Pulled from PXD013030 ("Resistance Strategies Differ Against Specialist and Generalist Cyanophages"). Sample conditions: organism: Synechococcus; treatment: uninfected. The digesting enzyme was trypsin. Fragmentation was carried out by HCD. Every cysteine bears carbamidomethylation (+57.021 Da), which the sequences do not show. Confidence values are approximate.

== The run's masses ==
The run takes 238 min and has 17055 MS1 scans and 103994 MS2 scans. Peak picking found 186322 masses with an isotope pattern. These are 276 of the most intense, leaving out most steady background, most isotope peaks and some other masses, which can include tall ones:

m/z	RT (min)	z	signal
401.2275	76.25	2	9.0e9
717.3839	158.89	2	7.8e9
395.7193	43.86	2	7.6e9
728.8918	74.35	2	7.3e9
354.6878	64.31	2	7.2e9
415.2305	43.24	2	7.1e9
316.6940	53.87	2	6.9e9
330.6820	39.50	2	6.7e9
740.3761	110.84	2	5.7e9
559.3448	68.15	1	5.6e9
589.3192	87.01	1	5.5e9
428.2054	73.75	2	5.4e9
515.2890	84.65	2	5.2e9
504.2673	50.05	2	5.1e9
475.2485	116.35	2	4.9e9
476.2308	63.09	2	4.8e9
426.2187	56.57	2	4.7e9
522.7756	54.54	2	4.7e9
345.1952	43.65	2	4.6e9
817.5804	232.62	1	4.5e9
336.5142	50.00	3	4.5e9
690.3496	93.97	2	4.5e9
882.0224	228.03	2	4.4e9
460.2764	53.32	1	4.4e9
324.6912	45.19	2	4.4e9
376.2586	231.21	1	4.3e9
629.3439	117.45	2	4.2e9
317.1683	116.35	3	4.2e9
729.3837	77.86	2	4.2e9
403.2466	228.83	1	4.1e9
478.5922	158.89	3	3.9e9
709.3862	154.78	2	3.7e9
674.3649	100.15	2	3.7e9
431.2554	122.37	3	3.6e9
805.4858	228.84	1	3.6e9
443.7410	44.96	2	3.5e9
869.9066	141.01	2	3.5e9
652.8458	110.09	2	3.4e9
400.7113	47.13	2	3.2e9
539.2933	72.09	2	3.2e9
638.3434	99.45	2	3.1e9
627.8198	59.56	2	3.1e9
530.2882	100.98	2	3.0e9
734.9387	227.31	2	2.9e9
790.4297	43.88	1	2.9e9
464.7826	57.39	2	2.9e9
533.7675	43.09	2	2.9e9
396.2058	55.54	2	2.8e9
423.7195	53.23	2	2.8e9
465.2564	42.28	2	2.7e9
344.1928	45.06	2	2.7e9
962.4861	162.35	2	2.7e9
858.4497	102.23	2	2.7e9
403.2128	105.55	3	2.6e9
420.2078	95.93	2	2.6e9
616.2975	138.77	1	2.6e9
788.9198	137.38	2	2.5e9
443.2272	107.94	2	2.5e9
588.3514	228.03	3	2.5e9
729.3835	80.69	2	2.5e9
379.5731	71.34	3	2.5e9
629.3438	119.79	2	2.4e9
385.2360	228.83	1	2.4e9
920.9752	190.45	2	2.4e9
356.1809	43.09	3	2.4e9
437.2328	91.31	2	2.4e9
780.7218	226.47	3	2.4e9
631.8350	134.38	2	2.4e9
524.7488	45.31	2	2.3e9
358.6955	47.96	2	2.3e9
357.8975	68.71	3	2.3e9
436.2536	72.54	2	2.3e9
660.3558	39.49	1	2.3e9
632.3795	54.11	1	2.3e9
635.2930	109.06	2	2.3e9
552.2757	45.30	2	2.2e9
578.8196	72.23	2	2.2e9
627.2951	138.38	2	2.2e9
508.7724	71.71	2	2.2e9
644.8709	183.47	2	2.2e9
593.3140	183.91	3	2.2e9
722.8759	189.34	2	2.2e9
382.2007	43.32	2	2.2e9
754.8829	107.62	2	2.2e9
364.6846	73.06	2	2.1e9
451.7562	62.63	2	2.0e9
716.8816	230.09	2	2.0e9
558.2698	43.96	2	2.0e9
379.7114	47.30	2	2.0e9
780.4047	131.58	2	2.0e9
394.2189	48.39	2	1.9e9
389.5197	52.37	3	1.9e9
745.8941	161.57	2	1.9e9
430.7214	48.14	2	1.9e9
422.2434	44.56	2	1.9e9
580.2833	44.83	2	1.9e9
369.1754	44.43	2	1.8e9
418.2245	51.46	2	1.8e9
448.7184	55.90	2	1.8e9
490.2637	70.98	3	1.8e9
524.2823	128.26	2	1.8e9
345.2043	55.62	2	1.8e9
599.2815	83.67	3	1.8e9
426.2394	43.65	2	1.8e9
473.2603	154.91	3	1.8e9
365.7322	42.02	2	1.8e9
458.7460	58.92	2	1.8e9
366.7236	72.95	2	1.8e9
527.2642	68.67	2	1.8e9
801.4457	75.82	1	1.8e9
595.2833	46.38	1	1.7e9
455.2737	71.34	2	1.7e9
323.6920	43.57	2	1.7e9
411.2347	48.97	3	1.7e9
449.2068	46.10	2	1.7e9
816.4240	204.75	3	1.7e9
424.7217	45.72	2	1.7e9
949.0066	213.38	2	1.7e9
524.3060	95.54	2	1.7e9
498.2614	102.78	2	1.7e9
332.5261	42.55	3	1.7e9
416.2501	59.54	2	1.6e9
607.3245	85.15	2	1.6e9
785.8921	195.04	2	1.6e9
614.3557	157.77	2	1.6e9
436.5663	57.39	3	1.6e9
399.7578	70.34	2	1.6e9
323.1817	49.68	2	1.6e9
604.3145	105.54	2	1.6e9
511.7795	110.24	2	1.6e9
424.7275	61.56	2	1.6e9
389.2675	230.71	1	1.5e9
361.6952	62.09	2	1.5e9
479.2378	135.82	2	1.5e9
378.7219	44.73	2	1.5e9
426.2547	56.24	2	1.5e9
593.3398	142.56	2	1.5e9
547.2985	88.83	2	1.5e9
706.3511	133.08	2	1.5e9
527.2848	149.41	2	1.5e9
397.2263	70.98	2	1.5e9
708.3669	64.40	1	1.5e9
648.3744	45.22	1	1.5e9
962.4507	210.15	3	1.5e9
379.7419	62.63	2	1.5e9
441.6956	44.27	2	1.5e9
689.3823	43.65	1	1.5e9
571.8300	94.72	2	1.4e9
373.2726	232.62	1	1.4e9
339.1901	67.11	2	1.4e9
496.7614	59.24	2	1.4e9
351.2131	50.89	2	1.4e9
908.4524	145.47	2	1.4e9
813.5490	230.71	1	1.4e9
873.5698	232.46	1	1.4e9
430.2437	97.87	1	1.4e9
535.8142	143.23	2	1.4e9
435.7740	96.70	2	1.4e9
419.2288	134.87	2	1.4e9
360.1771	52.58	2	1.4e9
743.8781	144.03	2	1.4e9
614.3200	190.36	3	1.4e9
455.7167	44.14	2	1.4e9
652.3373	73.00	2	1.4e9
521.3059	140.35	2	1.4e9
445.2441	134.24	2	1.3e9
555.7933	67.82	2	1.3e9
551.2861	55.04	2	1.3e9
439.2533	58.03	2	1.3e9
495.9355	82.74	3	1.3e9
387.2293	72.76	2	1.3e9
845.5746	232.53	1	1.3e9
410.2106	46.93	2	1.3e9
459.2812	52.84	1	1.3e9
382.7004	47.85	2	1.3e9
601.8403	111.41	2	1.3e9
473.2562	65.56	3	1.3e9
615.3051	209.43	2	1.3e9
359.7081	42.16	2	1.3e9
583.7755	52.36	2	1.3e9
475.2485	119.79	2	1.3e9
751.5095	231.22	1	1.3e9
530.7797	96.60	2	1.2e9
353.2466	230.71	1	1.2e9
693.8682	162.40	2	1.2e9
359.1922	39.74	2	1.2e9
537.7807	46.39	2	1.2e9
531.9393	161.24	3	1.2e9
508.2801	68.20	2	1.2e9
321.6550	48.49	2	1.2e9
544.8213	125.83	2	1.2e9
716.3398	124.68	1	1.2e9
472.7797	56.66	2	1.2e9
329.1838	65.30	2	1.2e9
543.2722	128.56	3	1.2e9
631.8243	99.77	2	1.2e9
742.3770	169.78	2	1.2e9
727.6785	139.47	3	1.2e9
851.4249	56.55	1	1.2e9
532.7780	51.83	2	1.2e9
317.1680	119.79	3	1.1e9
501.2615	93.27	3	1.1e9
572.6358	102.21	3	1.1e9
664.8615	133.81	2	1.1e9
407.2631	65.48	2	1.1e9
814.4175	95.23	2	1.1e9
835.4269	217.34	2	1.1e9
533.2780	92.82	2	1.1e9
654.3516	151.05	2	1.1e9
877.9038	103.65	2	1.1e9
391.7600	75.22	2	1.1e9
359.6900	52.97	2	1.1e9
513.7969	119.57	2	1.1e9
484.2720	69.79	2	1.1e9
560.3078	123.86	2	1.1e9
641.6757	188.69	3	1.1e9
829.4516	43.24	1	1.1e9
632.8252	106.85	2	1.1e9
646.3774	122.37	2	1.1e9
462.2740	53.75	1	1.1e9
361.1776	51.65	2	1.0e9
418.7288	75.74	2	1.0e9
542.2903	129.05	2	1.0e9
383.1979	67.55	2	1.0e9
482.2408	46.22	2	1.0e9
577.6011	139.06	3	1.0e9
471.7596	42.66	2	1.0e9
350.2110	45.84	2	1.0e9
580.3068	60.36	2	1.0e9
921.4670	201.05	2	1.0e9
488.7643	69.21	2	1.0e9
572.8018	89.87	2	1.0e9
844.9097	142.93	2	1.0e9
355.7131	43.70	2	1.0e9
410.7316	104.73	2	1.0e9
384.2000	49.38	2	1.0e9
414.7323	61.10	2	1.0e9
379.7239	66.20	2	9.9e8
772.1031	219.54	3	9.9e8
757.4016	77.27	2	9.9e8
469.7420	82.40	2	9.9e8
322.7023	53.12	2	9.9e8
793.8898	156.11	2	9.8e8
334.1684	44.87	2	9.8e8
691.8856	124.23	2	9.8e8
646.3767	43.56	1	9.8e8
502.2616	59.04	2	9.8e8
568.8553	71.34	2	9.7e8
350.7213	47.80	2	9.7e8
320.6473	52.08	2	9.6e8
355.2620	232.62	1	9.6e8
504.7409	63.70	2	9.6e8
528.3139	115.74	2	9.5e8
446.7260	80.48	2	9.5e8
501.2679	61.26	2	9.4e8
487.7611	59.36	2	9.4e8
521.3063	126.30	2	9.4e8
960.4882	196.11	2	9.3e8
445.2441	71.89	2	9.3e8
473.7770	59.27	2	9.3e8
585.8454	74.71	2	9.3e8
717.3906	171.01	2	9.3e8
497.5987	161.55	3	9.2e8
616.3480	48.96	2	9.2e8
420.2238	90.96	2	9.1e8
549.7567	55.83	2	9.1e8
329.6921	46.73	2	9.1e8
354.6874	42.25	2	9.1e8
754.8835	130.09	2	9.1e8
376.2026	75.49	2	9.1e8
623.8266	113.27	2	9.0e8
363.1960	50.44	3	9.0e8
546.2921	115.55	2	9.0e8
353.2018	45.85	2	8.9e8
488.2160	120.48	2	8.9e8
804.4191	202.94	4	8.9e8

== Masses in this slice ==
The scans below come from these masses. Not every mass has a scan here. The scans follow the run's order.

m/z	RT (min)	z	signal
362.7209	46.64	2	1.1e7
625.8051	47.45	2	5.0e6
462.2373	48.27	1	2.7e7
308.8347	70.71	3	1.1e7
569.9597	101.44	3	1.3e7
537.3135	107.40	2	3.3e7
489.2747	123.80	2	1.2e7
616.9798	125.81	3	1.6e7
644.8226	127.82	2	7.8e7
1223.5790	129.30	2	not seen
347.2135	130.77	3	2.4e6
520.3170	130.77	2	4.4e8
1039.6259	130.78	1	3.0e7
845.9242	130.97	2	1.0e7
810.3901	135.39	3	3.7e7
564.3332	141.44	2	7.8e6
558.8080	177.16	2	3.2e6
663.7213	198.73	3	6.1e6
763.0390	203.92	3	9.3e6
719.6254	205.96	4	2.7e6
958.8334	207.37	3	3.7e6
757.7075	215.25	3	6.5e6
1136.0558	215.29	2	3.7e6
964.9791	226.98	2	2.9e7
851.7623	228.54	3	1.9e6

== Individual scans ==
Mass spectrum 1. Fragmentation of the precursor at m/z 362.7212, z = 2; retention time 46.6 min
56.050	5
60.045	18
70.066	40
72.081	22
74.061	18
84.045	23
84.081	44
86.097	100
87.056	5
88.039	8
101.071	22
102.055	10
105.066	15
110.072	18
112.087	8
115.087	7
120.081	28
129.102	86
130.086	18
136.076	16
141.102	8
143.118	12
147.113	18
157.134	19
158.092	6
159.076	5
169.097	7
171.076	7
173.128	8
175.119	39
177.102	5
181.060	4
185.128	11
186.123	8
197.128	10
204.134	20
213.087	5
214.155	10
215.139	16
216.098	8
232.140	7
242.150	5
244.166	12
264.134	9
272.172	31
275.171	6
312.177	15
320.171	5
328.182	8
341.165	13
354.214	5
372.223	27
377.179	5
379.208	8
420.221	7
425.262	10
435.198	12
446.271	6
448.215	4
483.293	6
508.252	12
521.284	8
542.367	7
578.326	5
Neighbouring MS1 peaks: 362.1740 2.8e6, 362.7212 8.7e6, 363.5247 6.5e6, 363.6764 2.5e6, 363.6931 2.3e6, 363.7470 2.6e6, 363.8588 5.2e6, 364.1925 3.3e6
Putative peptide: (-17.03)-QLKPAGK (confidence 98%)
Annotated peaks:
m/z 70.066: immonium P
m/z 84.045: a1
m/z 84.081: immonium K-NH3
m/z 86.097: immonium L/I
m/z 101.071: immonium Q
m/z 129.102: y1-H2O
m/z 130.086: y1-NH3
m/z 147.113: y1
m/z 186.123: y2-H2O
m/z 197.128: a2
m/z 204.134: y2
m/z 242.150: y5-NH3^2
m/z 275.171: y3
m/z 354.214: y4-H2O
m/z 372.223: y4
m/z 483.293: y5-NH3
m/z 578.326: b6

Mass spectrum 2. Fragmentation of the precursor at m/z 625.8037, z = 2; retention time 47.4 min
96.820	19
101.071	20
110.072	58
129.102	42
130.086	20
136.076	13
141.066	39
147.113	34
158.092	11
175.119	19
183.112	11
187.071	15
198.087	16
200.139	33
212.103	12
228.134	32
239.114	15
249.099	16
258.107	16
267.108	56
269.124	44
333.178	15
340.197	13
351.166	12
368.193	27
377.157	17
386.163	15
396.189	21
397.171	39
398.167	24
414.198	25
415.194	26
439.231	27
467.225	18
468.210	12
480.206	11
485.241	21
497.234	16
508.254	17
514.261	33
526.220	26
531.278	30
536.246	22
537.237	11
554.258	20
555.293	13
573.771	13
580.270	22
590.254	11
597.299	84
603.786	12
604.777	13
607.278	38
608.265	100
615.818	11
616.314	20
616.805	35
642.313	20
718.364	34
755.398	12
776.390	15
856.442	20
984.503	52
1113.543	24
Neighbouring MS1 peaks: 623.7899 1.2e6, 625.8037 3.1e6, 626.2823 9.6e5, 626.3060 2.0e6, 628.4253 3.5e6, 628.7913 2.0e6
Putative peptide: HEQTLAMAHGR (confidence 99%)
Annotated peaks:
m/z 101.071: immonium Q
m/z 110.072: immonium H
m/z 158.092: y1-NH3
m/z 175.119: y1
m/z 239.114: a2
m/z 249.099: b2-H2O
m/z 267.108: b2
m/z 377.157: b3-H2O
m/z 616.805: prec-H2O^2
m/z 642.313: y6
m/z 755.398: y7
m/z 856.442: y8
m/z 984.503: y9
m/z 1113.543: y10

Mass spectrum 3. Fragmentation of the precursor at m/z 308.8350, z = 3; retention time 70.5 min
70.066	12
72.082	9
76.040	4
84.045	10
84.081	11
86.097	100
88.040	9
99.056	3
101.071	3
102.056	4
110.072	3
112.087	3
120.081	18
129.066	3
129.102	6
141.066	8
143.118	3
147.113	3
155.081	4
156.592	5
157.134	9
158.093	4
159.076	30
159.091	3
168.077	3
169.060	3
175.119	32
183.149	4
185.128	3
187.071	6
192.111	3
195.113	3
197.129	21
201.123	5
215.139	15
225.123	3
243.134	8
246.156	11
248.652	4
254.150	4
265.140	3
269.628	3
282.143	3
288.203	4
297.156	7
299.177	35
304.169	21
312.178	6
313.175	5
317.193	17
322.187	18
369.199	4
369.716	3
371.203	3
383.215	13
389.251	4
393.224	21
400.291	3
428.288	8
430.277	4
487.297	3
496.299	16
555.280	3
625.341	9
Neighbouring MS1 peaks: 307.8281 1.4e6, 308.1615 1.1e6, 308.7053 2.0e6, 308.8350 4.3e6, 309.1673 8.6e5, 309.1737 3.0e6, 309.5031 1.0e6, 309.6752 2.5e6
Putative peptide: DALELAHR (confidence 99%)
Annotated peaks:
m/z 84.045: immonium E-H2O
m/z 86.097: immonium L/I
m/z 88.040: a1
m/z 102.056: immonium E
m/z 110.072: immonium H
m/z 112.087: immonium R-NH3
m/z 156.592: y2^2
m/z 157.134: AL-CO internal
m/z 158.093: y1-NH3
m/z 159.076: a2
m/z 169.060: b2-H2O
m/z 175.119: y1
m/z 185.128: AL internal
m/z 187.071: b2
m/z 192.111: y3^2
m/z 215.139: LE-CO internal
m/z 225.123: LE-H2O internal
m/z 243.134: LE internal
m/z 248.652: y4^2
m/z 282.143: b3-H2O
m/z 304.169: y5-H2O^2
m/z 312.178: y2
m/z 313.175: y5^2
m/z 322.187: LAH internal
m/z 369.716: y6^2
m/z 383.215: y3
m/z 496.299: y4
m/z 625.341: y5

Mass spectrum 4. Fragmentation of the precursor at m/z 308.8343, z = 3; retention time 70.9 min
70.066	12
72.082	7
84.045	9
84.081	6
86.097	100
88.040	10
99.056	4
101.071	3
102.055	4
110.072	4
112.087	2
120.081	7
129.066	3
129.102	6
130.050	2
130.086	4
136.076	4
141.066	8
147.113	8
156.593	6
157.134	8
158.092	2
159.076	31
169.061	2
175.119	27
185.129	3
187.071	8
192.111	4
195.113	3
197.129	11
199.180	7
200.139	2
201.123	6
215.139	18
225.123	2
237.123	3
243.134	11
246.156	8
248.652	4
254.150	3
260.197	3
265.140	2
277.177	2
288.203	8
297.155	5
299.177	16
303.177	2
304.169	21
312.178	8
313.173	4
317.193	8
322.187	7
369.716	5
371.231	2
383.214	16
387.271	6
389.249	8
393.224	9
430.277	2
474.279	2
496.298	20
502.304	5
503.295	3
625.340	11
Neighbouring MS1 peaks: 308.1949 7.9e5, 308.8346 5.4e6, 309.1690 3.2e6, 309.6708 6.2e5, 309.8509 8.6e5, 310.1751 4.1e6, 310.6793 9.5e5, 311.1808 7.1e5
The same precursor as scan 3 and at about the same time. Recurring here: that scan's y2^2, y3, y3^2, y4, y4^2, y5, y5^2 and y6^2.
Putative peptide: DALELAHR (confidence 99%)
Annotated peaks:
m/z 84.045: immonium E-H2O
m/z 86.097: immonium L/I
m/z 88.040: a1
m/z 102.055: immonium E
m/z 110.072: immonium H
m/z 112.087: immonium R-NH3
m/z 156.593: y2^2
m/z 157.134: AL-CO internal
m/z 158.092: y1-NH3
m/z 159.076: a2
m/z 169.061: b2-H2O
m/z 175.119: y1
m/z 185.129: AL internal
m/z 187.071: b2
m/z 192.111: y3^2
m/z 215.139: LE-CO internal
m/z 225.123: LE-H2O internal
m/z 243.134: LE internal
m/z 248.652: y4^2
m/z 304.169: y5-H2O^2
m/z 312.178: y2
m/z 313.173: y5^2
m/z 322.187: LAH internal
m/z 369.716: y6^2
m/z 383.214: y3
m/z 496.298: y4
m/z 625.340: y5

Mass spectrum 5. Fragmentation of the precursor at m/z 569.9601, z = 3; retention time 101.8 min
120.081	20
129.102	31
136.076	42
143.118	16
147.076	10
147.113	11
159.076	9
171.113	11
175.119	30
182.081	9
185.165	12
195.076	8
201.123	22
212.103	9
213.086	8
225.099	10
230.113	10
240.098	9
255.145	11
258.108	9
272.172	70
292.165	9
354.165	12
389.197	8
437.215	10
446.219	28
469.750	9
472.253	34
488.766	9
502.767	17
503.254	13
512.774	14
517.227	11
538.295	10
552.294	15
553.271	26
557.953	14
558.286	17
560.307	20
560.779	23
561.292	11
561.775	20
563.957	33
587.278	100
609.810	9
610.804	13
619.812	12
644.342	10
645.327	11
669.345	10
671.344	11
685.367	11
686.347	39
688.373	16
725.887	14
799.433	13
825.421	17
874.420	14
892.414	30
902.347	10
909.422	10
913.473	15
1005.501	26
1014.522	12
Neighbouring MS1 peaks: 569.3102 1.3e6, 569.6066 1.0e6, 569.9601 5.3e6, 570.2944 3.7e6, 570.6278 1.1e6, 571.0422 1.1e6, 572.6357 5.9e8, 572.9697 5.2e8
Putative peptide: QELVSHTNLVDAEPR (confidence 99%)
Annotated peaks:
m/z 175.119: y1
m/z 225.099: SH internal
m/z 230.113: a2
m/z 240.098: b2-H2O
m/z 255.145: y2-NH3
m/z 258.108: b2
m/z 272.172: y2
m/z 354.165: b3-NH3
m/z 389.197: b7-H2O^2
m/z 446.219: b8-H2O^2
m/z 472.253: y4
m/z 503.254: b9-NH3^2
m/z 552.294: b10-H2O^2
m/z 563.957: prec-H2O^3
m/z 587.278: y5
m/z 609.810: b11-H2O^2
m/z 610.804: y11-H2O^2
m/z 619.812: y11^2
m/z 645.327: b12-H2O^2
m/z 669.345: y12^2
m/z 686.347: y6
m/z 725.887: y13^2
m/z 799.433: y7
m/z 892.414: b8-NH3
m/z 913.473: y8
m/z 1005.501: b9-NH3
m/z 1014.522: y9

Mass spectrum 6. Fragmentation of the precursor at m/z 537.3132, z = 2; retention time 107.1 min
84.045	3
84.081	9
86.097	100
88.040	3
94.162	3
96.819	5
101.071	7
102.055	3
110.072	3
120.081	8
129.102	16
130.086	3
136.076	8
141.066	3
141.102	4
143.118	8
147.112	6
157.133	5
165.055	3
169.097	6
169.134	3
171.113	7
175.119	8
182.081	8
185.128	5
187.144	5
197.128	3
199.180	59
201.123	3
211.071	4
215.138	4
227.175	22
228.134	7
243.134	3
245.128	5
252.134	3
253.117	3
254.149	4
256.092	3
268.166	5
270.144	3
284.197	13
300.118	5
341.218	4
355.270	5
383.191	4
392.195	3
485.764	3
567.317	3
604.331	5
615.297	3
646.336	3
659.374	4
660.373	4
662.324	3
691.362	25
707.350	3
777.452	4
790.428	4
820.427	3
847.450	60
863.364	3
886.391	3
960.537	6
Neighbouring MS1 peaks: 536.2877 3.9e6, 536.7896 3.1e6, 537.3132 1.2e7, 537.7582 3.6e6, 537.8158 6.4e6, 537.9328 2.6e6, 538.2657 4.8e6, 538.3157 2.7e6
Putative peptide: LLGVSSEQLK (confidence 99%)
Annotated peaks:
m/z 84.045: immonium E-H2O
m/z 84.081: immonium K-NH3
m/z 86.097: immonium L/I
m/z 101.071: immonium Q
m/z 102.055: immonium E
m/z 129.102: y1-H2O
m/z 130.086: y1-NH3
m/z 143.118: LG-CO internal
m/z 147.112: y1
m/z 171.113: LG internal
m/z 199.180: a2
m/z 227.175: b2
m/z 284.197: b3
m/z 604.331: y5
m/z 691.362: y6
m/z 790.428: y7
m/z 847.450: y8
m/z 960.537: y9

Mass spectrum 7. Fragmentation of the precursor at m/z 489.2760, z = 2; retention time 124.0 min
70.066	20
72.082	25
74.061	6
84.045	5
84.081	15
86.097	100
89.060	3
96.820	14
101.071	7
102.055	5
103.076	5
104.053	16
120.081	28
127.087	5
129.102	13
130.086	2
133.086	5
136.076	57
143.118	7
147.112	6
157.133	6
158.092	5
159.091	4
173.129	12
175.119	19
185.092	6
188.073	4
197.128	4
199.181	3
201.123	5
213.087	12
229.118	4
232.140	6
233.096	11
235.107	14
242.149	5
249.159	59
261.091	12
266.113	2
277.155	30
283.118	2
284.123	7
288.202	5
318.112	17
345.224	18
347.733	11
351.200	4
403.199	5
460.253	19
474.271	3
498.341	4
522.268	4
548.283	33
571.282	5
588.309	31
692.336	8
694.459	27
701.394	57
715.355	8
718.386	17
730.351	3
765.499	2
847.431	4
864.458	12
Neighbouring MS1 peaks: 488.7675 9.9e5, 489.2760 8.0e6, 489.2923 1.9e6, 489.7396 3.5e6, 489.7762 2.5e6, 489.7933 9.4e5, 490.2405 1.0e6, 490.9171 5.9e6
Putative peptide: LYLQDIGR (confidence 99%)
Annotated peaks:
m/z 84.045: immonium Q-NH3
m/z 86.097: immonium L/I
m/z 101.071: immonium Q
m/z 136.076: immonium Y
m/z 158.092: y1-NH3
m/z 175.119: y1
m/z 201.123: DI-CO internal
m/z 229.118: DI internal
m/z 232.140: y2
m/z 242.149: LQ internal
m/z 249.159: a2
m/z 277.155: b2
m/z 345.224: y3
m/z 351.200: y6^2
m/z 460.253: y4
m/z 571.282: y5-NH3
m/z 588.309: y5
m/z 701.394: y6
m/z 847.431: y7-NH3
m/z 864.458: y7

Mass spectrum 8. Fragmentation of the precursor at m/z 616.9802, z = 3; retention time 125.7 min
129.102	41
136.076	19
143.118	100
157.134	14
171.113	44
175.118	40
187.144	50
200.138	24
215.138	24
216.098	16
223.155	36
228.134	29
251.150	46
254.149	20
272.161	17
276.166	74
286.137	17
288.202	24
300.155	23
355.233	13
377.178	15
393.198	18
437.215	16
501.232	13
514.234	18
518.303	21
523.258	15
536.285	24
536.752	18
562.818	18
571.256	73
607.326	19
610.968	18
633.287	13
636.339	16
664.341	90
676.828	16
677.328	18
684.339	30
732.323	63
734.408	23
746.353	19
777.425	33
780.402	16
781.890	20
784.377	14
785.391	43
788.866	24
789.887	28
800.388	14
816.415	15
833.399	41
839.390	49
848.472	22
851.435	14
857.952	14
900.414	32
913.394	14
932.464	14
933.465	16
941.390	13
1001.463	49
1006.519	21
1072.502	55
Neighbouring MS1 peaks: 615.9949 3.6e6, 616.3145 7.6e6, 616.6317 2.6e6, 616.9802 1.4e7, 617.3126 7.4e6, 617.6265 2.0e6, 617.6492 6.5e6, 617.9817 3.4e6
Putative peptide: HLDAVAGIATDTLGHSDR (confidence 99%)
Annotated peaks:
m/z 143.118: AV-CO internal
m/z 171.113: AV internal
m/z 175.118: y1
m/z 187.144: TL-CO internal
m/z 215.138: TL internal
m/z 223.155: a2
m/z 228.134: VAG internal
m/z 251.150: b2
m/z 254.149: TLG-H2O internal
m/z 272.161: TLG internal
m/z 286.137: y5^2
m/z 300.155: LDA internal
m/z 377.178: y3
m/z 393.198: y7^2
m/z 437.215: b4
m/z 501.232: y9^2
m/z 514.234: y4
m/z 536.285: b5
m/z 536.752: y10^2
m/z 571.256: y5
m/z 607.326: b6
m/z 610.968: prec-H2O^3
m/z 664.341: b7
m/z 684.339: y6
m/z 777.425: b8
m/z 780.402: b16^2
m/z 785.391: y7
m/z 848.472: b9
m/z 900.414: y8
m/z 1001.463: y9
m/z 1072.502: y10

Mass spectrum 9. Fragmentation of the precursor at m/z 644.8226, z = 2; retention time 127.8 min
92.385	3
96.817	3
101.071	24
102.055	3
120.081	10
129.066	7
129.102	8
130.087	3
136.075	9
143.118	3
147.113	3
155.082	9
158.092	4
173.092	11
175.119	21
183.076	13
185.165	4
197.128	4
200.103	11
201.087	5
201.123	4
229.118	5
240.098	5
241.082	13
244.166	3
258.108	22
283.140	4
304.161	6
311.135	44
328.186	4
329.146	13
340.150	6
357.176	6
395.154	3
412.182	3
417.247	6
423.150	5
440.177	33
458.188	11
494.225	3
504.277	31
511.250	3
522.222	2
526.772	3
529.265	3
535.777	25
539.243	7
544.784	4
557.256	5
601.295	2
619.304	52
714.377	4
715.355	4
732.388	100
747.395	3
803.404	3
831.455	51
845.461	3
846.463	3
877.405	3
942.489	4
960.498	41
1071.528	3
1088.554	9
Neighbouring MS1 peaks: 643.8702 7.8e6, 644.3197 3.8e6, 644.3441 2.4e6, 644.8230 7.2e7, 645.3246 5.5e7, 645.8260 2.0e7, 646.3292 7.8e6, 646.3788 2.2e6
Putative peptide: EAQEVLDSLER (confidence 99%)
Annotated peaks:
m/z 101.071: immonium Q
m/z 102.055: a1
m/z 158.092: y1-NH3
m/z 173.092: a2
m/z 175.119: y1
m/z 183.076: b2-H2O
m/z 200.103: AQ internal
m/z 201.087: b2
m/z 201.123: SL internal
m/z 229.118: EV internal
m/z 240.098: QE-H2O internal
m/z 258.108: QE internal
m/z 304.161: y2
m/z 311.135: b3-H2O
m/z 328.186: VLD internal
m/z 329.146: b3
m/z 357.176: QEV internal
m/z 417.247: y3
m/z 440.177: b4-H2O
m/z 458.188: b4
m/z 504.277: y4
m/z 535.777: y9-H2O^2
m/z 539.243: b5-H2O
m/z 544.784: y9^2
m/z 557.256: b5
m/z 601.295: y5-H2O
m/z 619.304: y5
m/z 714.377: y6-H2O
m/z 715.355: y6-NH3
m/z 732.388: y6
m/z 831.455: y7
m/z 942.489: y8-H2O
m/z 960.498: y8
m/z 1071.528: y9-NH3
m/z 1088.554: y9

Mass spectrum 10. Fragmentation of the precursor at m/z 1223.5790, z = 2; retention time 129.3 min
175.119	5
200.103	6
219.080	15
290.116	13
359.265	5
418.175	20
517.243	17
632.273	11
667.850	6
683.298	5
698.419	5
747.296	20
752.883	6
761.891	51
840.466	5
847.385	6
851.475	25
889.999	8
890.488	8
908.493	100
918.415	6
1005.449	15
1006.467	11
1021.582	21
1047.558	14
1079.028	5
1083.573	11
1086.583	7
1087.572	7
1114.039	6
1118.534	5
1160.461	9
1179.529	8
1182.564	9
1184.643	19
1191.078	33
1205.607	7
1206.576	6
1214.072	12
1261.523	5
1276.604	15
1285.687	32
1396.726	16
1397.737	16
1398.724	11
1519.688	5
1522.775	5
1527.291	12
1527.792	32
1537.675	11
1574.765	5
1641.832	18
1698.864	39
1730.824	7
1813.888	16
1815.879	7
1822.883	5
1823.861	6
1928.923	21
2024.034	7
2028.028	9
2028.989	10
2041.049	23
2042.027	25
Putative peptide: M(+15.99)AAQVDDGPCVTYIGPGGSGHLVK picked at isotope +1 (confidence 99%)
Annotated peaks:
m/z 200.103: AQ internal
m/z 219.080: b2
m/z 290.116: b3
m/z 359.265: y3
m/z 418.175: b4
m/z 517.243: b5
m/z 632.273: b6
m/z 683.298: b7-CH4SO
m/z 747.296: b7
m/z 851.475: y9
m/z 890.488: y10-H2O
m/z 908.493: y10
m/z 1021.582: y11
m/z 1114.039: y22^2
m/z 1160.461: b11
m/z 1184.643: y12
m/z 1191.078: prec-CH4SO^2
m/z 1214.072: prec-H2O^2
m/z 1261.523: b12
m/z 1285.687: y13
m/z 1537.675: b14
m/z 1641.832: y16
m/z 1698.864: y17
m/z 1813.888: y18
m/z 1928.923: y19

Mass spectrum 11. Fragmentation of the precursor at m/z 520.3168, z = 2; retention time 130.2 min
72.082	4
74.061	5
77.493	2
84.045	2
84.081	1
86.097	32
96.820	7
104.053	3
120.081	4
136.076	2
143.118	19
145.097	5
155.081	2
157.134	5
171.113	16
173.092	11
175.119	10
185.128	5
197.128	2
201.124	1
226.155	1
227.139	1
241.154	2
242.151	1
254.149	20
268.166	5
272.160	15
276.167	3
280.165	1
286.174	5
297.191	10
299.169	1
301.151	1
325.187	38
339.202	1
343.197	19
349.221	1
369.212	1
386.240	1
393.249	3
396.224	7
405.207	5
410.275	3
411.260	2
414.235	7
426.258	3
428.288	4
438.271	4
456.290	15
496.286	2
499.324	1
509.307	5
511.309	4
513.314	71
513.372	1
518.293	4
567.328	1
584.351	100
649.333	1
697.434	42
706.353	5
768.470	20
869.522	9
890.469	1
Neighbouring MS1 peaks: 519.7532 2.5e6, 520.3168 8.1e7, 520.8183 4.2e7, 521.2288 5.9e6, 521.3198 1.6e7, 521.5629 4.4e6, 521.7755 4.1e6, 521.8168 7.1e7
Putative peptide: GLTAIAGPLAR (confidence 99%)
Annotated peaks:
m/z 74.061: immonium T
m/z 86.097: immonium L/I
m/z 143.118: a2
m/z 145.097: TA-CO internal
m/z 155.081: GP internal
m/z 157.134: AI-CO internal
m/z 171.113: b2
m/z 173.092: TA internal
m/z 175.119: y1
m/z 185.128: AI internal
m/z 242.151: IAG internal
m/z 254.149: b3-H2O
m/z 268.166: GPL internal
m/z 272.160: b3
m/z 286.174: LTA internal
m/z 325.187: b4-H2O
m/z 339.202: IAGP internal
m/z 343.197: b4
m/z 349.221: y7^2
m/z 426.258: y9-H2O^2
m/z 438.271: b5-H2O
m/z 496.286: y5-NH3
m/z 509.307: b6-H2O
m/z 511.309: prec-H2O^2
m/z 513.314: y5
m/z 567.328: y6-NH3
m/z 697.434: y7
m/z 768.470: y8
m/z 869.522: y9

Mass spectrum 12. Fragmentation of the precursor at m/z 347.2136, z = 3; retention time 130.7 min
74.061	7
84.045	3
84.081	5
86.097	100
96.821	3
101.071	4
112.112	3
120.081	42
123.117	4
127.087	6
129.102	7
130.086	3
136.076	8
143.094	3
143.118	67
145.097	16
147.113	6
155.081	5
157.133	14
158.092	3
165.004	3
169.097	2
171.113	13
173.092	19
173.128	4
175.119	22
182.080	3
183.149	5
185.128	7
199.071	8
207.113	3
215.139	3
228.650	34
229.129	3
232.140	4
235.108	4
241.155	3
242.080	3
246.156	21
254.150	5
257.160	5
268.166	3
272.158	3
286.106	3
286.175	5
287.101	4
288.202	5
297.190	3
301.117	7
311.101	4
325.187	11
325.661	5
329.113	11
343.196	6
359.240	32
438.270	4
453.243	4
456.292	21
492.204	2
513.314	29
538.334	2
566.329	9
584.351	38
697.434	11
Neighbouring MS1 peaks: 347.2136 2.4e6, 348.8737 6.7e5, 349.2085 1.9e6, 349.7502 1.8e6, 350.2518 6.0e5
Same neutral mass as scan 11, at another charge. Shared peaks include scan 11's b2, b3, b4, y1, y5 and y7.
Putative peptide: GLTAIAGPLAR (confidence 99%)
Annotated peaks:
m/z 74.061: immonium T
m/z 86.097: immonium L/I
m/z 127.087: GP-CO internal
m/z 143.118: a2
m/z 145.097: TA-CO internal
m/z 155.081: GP internal
m/z 157.133: AI-CO internal
m/z 158.092: y1-NH3
m/z 171.113: b2
m/z 173.092: TA internal
m/z 175.119: y1
m/z 185.128: AI internal
m/z 215.139: LT internal
m/z 228.650: y4^2
m/z 229.129: y2-NH3
m/z 246.156: y2
m/z 254.150: b3-H2O
m/z 257.160: y5^2
m/z 268.166: GPL internal
m/z 272.158: b3
m/z 286.175: LTA internal
m/z 325.187: b4-H2O
m/z 343.196: b4
m/z 359.240: y3
m/z 438.270: b5-H2O
m/z 456.292: y4
m/z 513.314: y5
m/z 566.329: b7-H2O
m/z 697.434: y7

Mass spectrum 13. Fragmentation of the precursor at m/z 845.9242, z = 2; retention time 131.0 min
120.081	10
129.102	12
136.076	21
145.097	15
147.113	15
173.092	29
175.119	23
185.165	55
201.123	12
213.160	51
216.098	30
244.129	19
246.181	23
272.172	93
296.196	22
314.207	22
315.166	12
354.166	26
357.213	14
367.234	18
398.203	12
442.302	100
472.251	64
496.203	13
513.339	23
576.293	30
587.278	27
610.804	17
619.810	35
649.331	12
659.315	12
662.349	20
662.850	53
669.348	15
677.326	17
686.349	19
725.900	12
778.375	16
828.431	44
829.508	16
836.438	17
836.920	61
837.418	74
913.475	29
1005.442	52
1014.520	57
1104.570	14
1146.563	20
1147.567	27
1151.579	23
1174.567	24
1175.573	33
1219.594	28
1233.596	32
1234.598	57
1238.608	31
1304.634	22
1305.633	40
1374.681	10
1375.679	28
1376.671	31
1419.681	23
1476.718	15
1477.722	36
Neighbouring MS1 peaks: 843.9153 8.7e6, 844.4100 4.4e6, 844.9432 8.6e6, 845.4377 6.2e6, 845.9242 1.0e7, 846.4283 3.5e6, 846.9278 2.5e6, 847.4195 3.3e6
Relative to scan 5, the neutral mass is about 17.02 Da lighter. Shared peaks include scan 5's y2, y4, y5, y6, y8, y9, y11^2 and y12^2.
Putative peptide: (-17.03)-QELVSHTNLVDAEPR (confidence 99%)
Annotated peaks:
m/z 175.119: y1
m/z 185.165: LV-CO internal
m/z 213.160: LV internal
m/z 216.098: TN internal
m/z 272.172: y2
m/z 354.166: b3
m/z 472.251: y4
m/z 576.293: y10^2
m/z 587.278: y5
m/z 610.804: y11-H2O^2
m/z 619.810: y11^2
m/z 649.331: a6
m/z 659.315: b6-H2O
m/z 669.348: y12^2
m/z 677.326: b6
m/z 686.349: y6
m/z 778.375: b7
m/z 836.920: prec-H2O^2
m/z 837.418: prec-NH3^2
m/z 913.475: y8
m/z 1014.520: y9
m/z 1104.570: b10
m/z 1151.579: y10
m/z 1219.594: b11
m/z 1238.608: y11
m/z 1419.681: b13

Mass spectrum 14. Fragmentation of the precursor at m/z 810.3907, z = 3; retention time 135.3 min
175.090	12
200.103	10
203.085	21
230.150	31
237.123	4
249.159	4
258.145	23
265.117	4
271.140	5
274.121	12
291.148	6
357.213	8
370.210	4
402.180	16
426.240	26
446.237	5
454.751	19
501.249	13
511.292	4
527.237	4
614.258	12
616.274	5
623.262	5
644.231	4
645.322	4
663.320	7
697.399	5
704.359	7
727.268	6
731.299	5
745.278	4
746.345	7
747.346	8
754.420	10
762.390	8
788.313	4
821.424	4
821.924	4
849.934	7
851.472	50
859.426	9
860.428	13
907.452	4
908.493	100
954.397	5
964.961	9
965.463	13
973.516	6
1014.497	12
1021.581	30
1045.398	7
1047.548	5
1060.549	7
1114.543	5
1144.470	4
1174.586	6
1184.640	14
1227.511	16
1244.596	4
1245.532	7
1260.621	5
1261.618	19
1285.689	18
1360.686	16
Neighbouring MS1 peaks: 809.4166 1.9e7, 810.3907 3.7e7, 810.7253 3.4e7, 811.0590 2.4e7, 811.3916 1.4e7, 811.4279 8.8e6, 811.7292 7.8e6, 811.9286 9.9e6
Putative peptide: MAAQVDDGPCVTYIGPGGSGHLVK (confidence 99%)
Annotated peaks:
m/z 175.090: a2
m/z 200.103: AQ internal
m/z 203.085: b2
m/z 237.123: TY-CO internal
m/z 265.117: TY internal
m/z 271.140: AAQ internal
m/z 274.121: b3
m/z 370.210: AAQV internal
m/z 402.180: b4
m/z 426.240: y9^2
m/z 446.237: y10-NH3^2
m/z 454.751: y10^2
m/z 501.249: b5
m/z 511.292: y11^2
m/z 616.274: b6
m/z 697.399: y7
m/z 731.299: b7
m/z 754.420: y8
m/z 821.424: y16^2
m/z 821.924: y16^2 13C
m/z 849.934: y17^2
m/z 851.472: y9
m/z 907.452: y18^2
m/z 908.493: y10
m/z 964.961: y19^2
m/z 965.463: y19^2 13C
m/z 1014.497: y20^2
m/z 1021.581: y11
m/z 1045.398: b10
m/z 1144.470: b11
m/z 1184.640: y12
m/z 1227.511: b12-H2O
m/z 1245.532: b12
m/z 1285.689: y13

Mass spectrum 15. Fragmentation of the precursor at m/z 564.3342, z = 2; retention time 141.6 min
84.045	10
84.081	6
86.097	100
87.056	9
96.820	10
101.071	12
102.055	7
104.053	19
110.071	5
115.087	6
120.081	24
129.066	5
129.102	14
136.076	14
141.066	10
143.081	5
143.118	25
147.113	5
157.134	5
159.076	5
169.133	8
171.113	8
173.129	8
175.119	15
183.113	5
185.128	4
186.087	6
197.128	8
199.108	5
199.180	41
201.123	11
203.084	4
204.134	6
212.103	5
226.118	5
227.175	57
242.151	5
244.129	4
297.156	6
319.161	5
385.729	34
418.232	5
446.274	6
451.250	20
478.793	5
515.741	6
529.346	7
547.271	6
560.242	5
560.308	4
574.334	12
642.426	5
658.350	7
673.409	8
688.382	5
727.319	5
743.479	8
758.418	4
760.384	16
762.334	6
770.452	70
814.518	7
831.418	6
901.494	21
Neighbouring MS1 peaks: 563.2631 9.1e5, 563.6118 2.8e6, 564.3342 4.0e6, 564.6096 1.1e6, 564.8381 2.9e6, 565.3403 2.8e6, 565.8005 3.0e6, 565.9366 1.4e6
Putative peptide: LLMPVQSALR (confidence 99%)
Annotated peaks:
m/z 84.045: immonium Q-NH3
m/z 86.097: immonium L/I
m/z 101.071: immonium Q
m/z 104.053: immonium M
m/z 141.066: SA-H2O internal
m/z 157.134: AL-CO internal
m/z 159.076: SA internal
m/z 169.133: PV-CO internal
m/z 175.119: y1
m/z 185.128: AL internal
m/z 197.128: PV internal
m/z 199.180: a2
m/z 227.175: b2
m/z 385.729: y7^2
m/z 446.274: y4
m/z 451.250: y8^2
m/z 574.334: y5
m/z 770.452: y7
m/z 901.494: y8
Likely interfering peptide: MAIDEINAAGGVEVDGK (3+, m/z 563.61): y1 147.113, b2 203.084, y2 204.134, y3 319.161, y4 418.232, y5 547.271, b5 560.242, y8 760.384, y9 831.418

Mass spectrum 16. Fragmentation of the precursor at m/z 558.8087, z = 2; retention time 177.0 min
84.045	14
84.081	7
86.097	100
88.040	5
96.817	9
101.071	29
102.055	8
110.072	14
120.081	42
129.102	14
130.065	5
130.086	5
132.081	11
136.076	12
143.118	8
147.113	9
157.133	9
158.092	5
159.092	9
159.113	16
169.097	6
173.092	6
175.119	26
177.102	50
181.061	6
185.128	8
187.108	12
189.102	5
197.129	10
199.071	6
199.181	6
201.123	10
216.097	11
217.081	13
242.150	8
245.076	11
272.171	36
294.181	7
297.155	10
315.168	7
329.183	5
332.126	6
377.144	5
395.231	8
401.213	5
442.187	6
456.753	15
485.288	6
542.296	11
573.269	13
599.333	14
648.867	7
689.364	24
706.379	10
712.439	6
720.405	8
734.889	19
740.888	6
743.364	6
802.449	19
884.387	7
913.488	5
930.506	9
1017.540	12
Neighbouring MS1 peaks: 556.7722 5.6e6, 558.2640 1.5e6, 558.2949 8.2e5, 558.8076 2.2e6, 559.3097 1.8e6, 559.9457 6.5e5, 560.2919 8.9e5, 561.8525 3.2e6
Putative peptide: VSQIFFTFK (confidence 99%)
Annotated peaks:
m/z 84.045: immonium Q-NH3
m/z 84.081: immonium K-NH3
m/z 86.097: immonium L/I
m/z 101.071: immonium Q
m/z 120.081: immonium F
m/z 129.102: y1-H2O
m/z 130.086: y1-NH3
m/z 147.113: y1
m/z 159.113: a2
m/z 169.097: b2-H2O
m/z 187.108: b2
m/z 294.181: y2
m/z 297.155: b3-H2O
m/z 315.168: b3
m/z 329.183: SQI internal
m/z 395.231: y3
m/z 456.753: y7-H2O^2
m/z 542.296: y4
m/z 689.364: y5
m/z 802.449: y6
m/z 913.488: y7-NH3
m/z 930.506: y7
m/z 1017.540: y8

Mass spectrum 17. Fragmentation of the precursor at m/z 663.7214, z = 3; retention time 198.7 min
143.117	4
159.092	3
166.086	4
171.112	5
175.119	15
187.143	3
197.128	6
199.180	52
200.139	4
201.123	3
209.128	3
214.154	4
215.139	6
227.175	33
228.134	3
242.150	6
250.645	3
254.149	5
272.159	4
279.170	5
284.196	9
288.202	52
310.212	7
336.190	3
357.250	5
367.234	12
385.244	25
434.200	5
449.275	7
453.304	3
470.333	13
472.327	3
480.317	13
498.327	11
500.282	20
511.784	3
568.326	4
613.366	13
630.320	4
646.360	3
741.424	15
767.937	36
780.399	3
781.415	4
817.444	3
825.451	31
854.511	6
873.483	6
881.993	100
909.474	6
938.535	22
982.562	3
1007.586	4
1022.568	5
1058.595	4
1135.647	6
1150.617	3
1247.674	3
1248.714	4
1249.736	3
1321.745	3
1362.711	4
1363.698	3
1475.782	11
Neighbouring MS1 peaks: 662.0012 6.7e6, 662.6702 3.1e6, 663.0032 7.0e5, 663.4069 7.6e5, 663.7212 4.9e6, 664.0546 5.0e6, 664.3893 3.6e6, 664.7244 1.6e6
Putative peptide: ILLDGRPIEQLQLPDLR (confidence 99%)
Annotated peaks:
m/z 175.119: y1
m/z 199.180: a2
m/z 214.154: QL-CO internal
m/z 227.175: b2
m/z 242.150: QL internal
m/z 250.645: y4^2
m/z 288.202: y2
m/z 500.282: y4
m/z 568.326: b10^2
m/z 613.366: y5
m/z 741.424: y6
m/z 767.937: y13^2
m/z 825.451: y14^2
m/z 854.511: y7
m/z 873.483: y15-NH3^2
m/z 881.993: y15^2
m/z 938.535: y16^2
m/z 982.562: y8
m/z 1007.586: b9
m/z 1135.647: b10
m/z 1321.745: y11

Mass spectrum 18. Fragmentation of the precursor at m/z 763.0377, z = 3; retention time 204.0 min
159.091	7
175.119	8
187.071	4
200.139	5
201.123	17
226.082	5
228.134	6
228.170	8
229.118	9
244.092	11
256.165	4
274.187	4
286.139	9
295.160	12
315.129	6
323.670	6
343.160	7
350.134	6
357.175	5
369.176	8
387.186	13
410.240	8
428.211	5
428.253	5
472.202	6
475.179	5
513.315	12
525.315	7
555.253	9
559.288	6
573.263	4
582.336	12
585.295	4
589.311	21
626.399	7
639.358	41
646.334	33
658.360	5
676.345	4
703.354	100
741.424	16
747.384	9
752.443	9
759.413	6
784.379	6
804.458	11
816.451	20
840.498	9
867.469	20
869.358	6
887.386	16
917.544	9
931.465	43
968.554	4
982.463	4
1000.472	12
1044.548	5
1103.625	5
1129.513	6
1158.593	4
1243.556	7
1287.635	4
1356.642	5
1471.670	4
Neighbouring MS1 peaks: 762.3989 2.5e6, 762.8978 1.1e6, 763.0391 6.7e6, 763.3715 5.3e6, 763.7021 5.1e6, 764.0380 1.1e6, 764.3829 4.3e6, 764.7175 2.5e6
Putative peptide: ADVTWDQAIENIDIGGPAM(+15.99)VR (confidence 99%)
Annotated peaks:
m/z 159.091: immonium W
m/z 175.119: y1
m/z 187.071: b2
m/z 200.139: NI-CO internal
m/z 201.123: VT internal
m/z 228.134: NI internal
m/z 229.118: ID internal
m/z 244.092: DQ internal
m/z 274.187: y2
m/z 286.139: b3
m/z 295.160: y5^2
m/z 315.129: DQA internal
m/z 323.670: y6^2
m/z 343.160: NID internal
m/z 357.175: IEN internal
m/z 369.176: b4-H2O
m/z 387.186: b4
m/z 428.211: DQAI internal
m/z 472.202: ENID internal
m/z 525.315: y5-CH4SO
m/z 555.253: b5-H2O
m/z 573.263: b5
m/z 582.336: y6-CH4SO
m/z 589.311: y5
m/z 639.358: y7-CH4SO
m/z 646.334: y6
m/z 703.354: y7
m/z 752.443: y8-CH4SO
m/z 867.469: y9-CH4SO
m/z 887.386: b8
m/z 931.465: y9
m/z 982.463: b9-H2O
m/z 1000.472: b9
m/z 1044.548: y10
m/z 1129.513: b10
m/z 1158.593: y11
m/z 1243.556: b11
m/z 1287.635: y12
m/z 1356.642: b12
m/z 1471.670: b13

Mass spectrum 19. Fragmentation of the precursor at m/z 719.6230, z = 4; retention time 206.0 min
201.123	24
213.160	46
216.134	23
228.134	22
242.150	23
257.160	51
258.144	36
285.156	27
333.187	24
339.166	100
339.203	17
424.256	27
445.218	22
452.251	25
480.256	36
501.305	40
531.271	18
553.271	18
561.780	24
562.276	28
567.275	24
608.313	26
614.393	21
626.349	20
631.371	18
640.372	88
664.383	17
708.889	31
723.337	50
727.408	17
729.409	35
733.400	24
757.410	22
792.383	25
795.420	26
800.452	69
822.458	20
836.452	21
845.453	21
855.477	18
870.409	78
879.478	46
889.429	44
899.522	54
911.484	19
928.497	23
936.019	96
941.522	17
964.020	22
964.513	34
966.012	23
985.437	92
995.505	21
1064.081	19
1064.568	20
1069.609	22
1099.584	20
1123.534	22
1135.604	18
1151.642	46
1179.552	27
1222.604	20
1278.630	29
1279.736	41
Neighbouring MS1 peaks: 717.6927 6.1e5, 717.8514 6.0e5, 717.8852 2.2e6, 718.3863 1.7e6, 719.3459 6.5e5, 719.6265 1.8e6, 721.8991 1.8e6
Putative peptide: SVDASGHIENIVILGSGPAGYTAAIYAAR picked at isotope +2 (confidence 60%)
Annotated peaks:
m/z 480.256: y4
m/z 553.271: b11-H2O^2
m/z 562.276: b11^2
m/z 664.383: y6
m/z 836.452: y8
m/z 1123.534: b11
m/z 1222.604: b12

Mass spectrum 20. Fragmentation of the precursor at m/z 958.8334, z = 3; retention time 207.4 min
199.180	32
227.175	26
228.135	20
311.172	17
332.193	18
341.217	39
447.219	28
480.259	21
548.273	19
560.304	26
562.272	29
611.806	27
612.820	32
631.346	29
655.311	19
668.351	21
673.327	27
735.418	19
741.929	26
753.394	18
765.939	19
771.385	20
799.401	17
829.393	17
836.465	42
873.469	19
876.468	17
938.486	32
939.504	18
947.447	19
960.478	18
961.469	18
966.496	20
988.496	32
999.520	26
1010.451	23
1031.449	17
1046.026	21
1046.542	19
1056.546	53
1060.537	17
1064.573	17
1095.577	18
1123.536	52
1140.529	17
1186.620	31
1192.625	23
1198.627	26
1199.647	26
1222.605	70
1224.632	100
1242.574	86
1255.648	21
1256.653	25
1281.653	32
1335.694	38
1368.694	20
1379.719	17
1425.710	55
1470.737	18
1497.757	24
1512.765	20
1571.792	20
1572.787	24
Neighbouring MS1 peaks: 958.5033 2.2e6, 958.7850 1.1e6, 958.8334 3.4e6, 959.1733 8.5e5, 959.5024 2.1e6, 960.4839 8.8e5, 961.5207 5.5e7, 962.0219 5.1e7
Putative peptide: SVDASGHIENIVILGSGPAGYTAAIYAAR picked at isotope +1 (confidence 90%)
Annotated peaks:
m/z 199.180: IL-CO internal
m/z 227.175: IL internal
m/z 228.135: NI internal
m/z 480.259: y4
m/z 562.272: b11^2
m/z 611.806: b12^2
m/z 612.820: y12^2
m/z 668.351: b13^2
m/z 735.418: y7
m/z 753.394: b15^2
m/z 836.465: y8
m/z 999.520: y9
m/z 1010.451: b10
m/z 1056.546: y10
m/z 1123.536: b11
m/z 1198.627: y24-H2O^2
m/z 1222.605: b12
m/z 1224.632: y12
m/z 1281.653: y13
m/z 1335.694: b13
m/z 1368.694: y14
m/z 1425.710: y15

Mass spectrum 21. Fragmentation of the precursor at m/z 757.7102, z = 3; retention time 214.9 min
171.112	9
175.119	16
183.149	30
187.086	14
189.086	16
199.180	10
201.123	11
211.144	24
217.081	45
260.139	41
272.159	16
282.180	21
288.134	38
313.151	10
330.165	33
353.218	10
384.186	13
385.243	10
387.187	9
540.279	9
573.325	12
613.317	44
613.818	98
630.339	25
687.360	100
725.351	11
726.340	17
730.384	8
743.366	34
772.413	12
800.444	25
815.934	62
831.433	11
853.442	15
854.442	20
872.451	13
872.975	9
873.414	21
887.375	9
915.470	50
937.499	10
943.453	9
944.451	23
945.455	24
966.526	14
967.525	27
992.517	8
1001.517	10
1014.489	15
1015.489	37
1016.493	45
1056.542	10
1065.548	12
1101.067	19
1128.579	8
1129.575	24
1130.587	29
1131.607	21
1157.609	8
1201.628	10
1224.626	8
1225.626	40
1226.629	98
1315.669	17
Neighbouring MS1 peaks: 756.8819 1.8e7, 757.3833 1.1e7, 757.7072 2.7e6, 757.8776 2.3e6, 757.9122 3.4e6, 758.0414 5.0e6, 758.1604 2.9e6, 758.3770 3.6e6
Relative to scan 18, the neutral mass is about 15.98 Da lighter. Shared peaks include scan 18's b4 and y1. Moved by the same mass: scan 18's y6 to 630.339, y7 to 687.360, y9 to 915.470.
Putative peptide: ADVTWDQAIENIDIGGPAMVR (confidence 90%)
Annotated peaks:
m/z 175.119: y1
m/z 387.187: b4
m/z 613.317: y6-NH3
m/z 630.339: y6
m/z 687.360: y7
m/z 800.444: y8
m/z 915.470: y9

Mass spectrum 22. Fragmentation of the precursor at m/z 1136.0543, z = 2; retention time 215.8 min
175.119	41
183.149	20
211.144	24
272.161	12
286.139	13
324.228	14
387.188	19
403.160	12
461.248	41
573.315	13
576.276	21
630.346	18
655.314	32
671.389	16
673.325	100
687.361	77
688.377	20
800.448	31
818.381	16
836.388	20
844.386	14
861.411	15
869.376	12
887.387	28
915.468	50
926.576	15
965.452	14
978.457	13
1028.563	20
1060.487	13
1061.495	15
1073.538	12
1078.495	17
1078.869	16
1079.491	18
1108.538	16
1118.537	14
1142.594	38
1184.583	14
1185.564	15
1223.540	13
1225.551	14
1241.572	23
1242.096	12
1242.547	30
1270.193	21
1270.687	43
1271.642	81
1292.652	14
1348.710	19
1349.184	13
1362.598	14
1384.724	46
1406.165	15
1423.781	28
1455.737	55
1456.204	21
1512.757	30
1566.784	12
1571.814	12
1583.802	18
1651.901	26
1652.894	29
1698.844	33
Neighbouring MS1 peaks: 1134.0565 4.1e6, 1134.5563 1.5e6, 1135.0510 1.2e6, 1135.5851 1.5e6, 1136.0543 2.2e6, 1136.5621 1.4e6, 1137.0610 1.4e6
The same neutral mass as scan 21, at another charge. Recurring here: that scan's b4, y1, y6, y7, y8 and y9.
Putative peptide: ADVTWDQAIENIDIGGPAMVR (confidence 99%)
Annotated peaks:
m/z 175.119: y1
m/z 286.139: b3
m/z 387.188: b4
m/z 403.160: TWD internal
m/z 573.315: y5
m/z 630.346: y6
m/z 687.361: y7
m/z 800.448: y8
m/z 869.376: b8-H2O
m/z 887.387: b8
m/z 915.468: y9
m/z 1028.563: y10
m/z 1142.594: y11
m/z 1225.551: b11-H2O
m/z 1271.642: y12
m/z 1384.724: y13
m/z 1566.784: y15-NH3
m/z 1583.802: y15
m/z 1698.844: y16

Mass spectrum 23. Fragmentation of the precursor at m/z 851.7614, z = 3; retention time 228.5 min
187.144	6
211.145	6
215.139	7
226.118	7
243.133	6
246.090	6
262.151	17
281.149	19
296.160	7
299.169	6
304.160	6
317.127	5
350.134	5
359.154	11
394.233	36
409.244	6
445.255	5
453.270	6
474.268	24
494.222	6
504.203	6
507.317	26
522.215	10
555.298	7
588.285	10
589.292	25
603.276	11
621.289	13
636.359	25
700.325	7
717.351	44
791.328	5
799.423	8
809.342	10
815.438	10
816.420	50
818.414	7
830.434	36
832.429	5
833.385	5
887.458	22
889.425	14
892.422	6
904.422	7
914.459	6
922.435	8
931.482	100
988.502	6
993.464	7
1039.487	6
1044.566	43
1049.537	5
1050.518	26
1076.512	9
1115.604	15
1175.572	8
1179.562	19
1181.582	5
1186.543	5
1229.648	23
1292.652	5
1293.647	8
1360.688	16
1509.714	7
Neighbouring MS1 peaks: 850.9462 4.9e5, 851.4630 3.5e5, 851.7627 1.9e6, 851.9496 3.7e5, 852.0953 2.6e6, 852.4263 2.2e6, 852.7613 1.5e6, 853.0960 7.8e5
Putative peptide: ATADYVGMLATVMNAITLQDGLER (confidence 99%)
Annotated peaks:
m/z 187.144: IT-CO internal
m/z 215.139: IT internal
m/z 226.118: b3-H2O
m/z 243.133: LE internal
m/z 246.090: MN internal
m/z 299.169: NAI internal
m/z 304.160: y2
m/z 317.127: MNA internal
m/z 350.134: ADY internal
m/z 359.154: b4
m/z 474.268: y4
m/z 494.222: a5
m/z 504.203: b5-H2O
m/z 522.215: b5
m/z 589.292: y5
m/z 603.276: b6-H2O
m/z 621.289: b6
m/z 700.325: y6-NH3
m/z 717.351: y6
m/z 791.328: b8-H2O
m/z 809.342: b8
m/z 816.420: y15^2
m/z 830.434: y7
m/z 904.422: b9-H2O
m/z 914.459: y8-NH3
m/z 922.435: b9
m/z 931.482: y8
m/z 993.464: b10
m/z 1044.566: y9
m/z 1076.512: b11-H2O
m/z 1115.604: y10
m/z 1175.572: b12-H2O
m/z 1229.648: y11
m/z 1360.688: y12
m/z 1509.714: b15

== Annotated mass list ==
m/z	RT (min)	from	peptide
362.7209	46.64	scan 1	(-17.03)-QLKPAGK
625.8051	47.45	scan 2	HEQTLAMAHGR
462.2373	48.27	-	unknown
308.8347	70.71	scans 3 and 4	DALELAHR
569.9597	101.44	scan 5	QELVSHTNLVDAEPR
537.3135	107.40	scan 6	LLGVSSEQLK
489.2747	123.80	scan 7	LYLQDIGR
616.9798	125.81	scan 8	HLDAVAGIATDTLGHSDR
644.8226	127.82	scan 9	EAQEVLDSLER
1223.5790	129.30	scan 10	M(+15.99)AAQVDDGPCVTYIGPGGSGHLVK picked at isotope +1
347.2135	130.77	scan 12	GLTAIAGPLAR
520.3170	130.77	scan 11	GLTAIAGPLAR
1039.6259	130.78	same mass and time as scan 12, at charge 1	GLTAIAGPLAR
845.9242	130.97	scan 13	(-17.03)-QELVSHTNLVDAEPR
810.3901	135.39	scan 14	MAAQVDDGPCVTYIGPGGSGHLVK
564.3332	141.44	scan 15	LLMPVQSALR
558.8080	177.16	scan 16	VSQIFFTFK
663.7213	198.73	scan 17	ILLDGRPIEQLQLPDLR
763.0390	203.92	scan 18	ADVTWDQAIENIDIGGPAM(+15.99)VR
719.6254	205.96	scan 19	SVDASGHIENIVILGSGPAGYTAAIYAAR picked at isotope +2 (uncertain)
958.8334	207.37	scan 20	SVDASGHIENIVILGSGPAGYTAAIYAAR picked at isotope +1
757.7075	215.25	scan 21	ADVTWDQAIENIDIGGPAMVR
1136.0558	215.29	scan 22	ADVTWDQAIENIDIGGPAMVR
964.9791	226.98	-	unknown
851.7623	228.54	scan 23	ATADYVGMLATVMNAITLQDGLER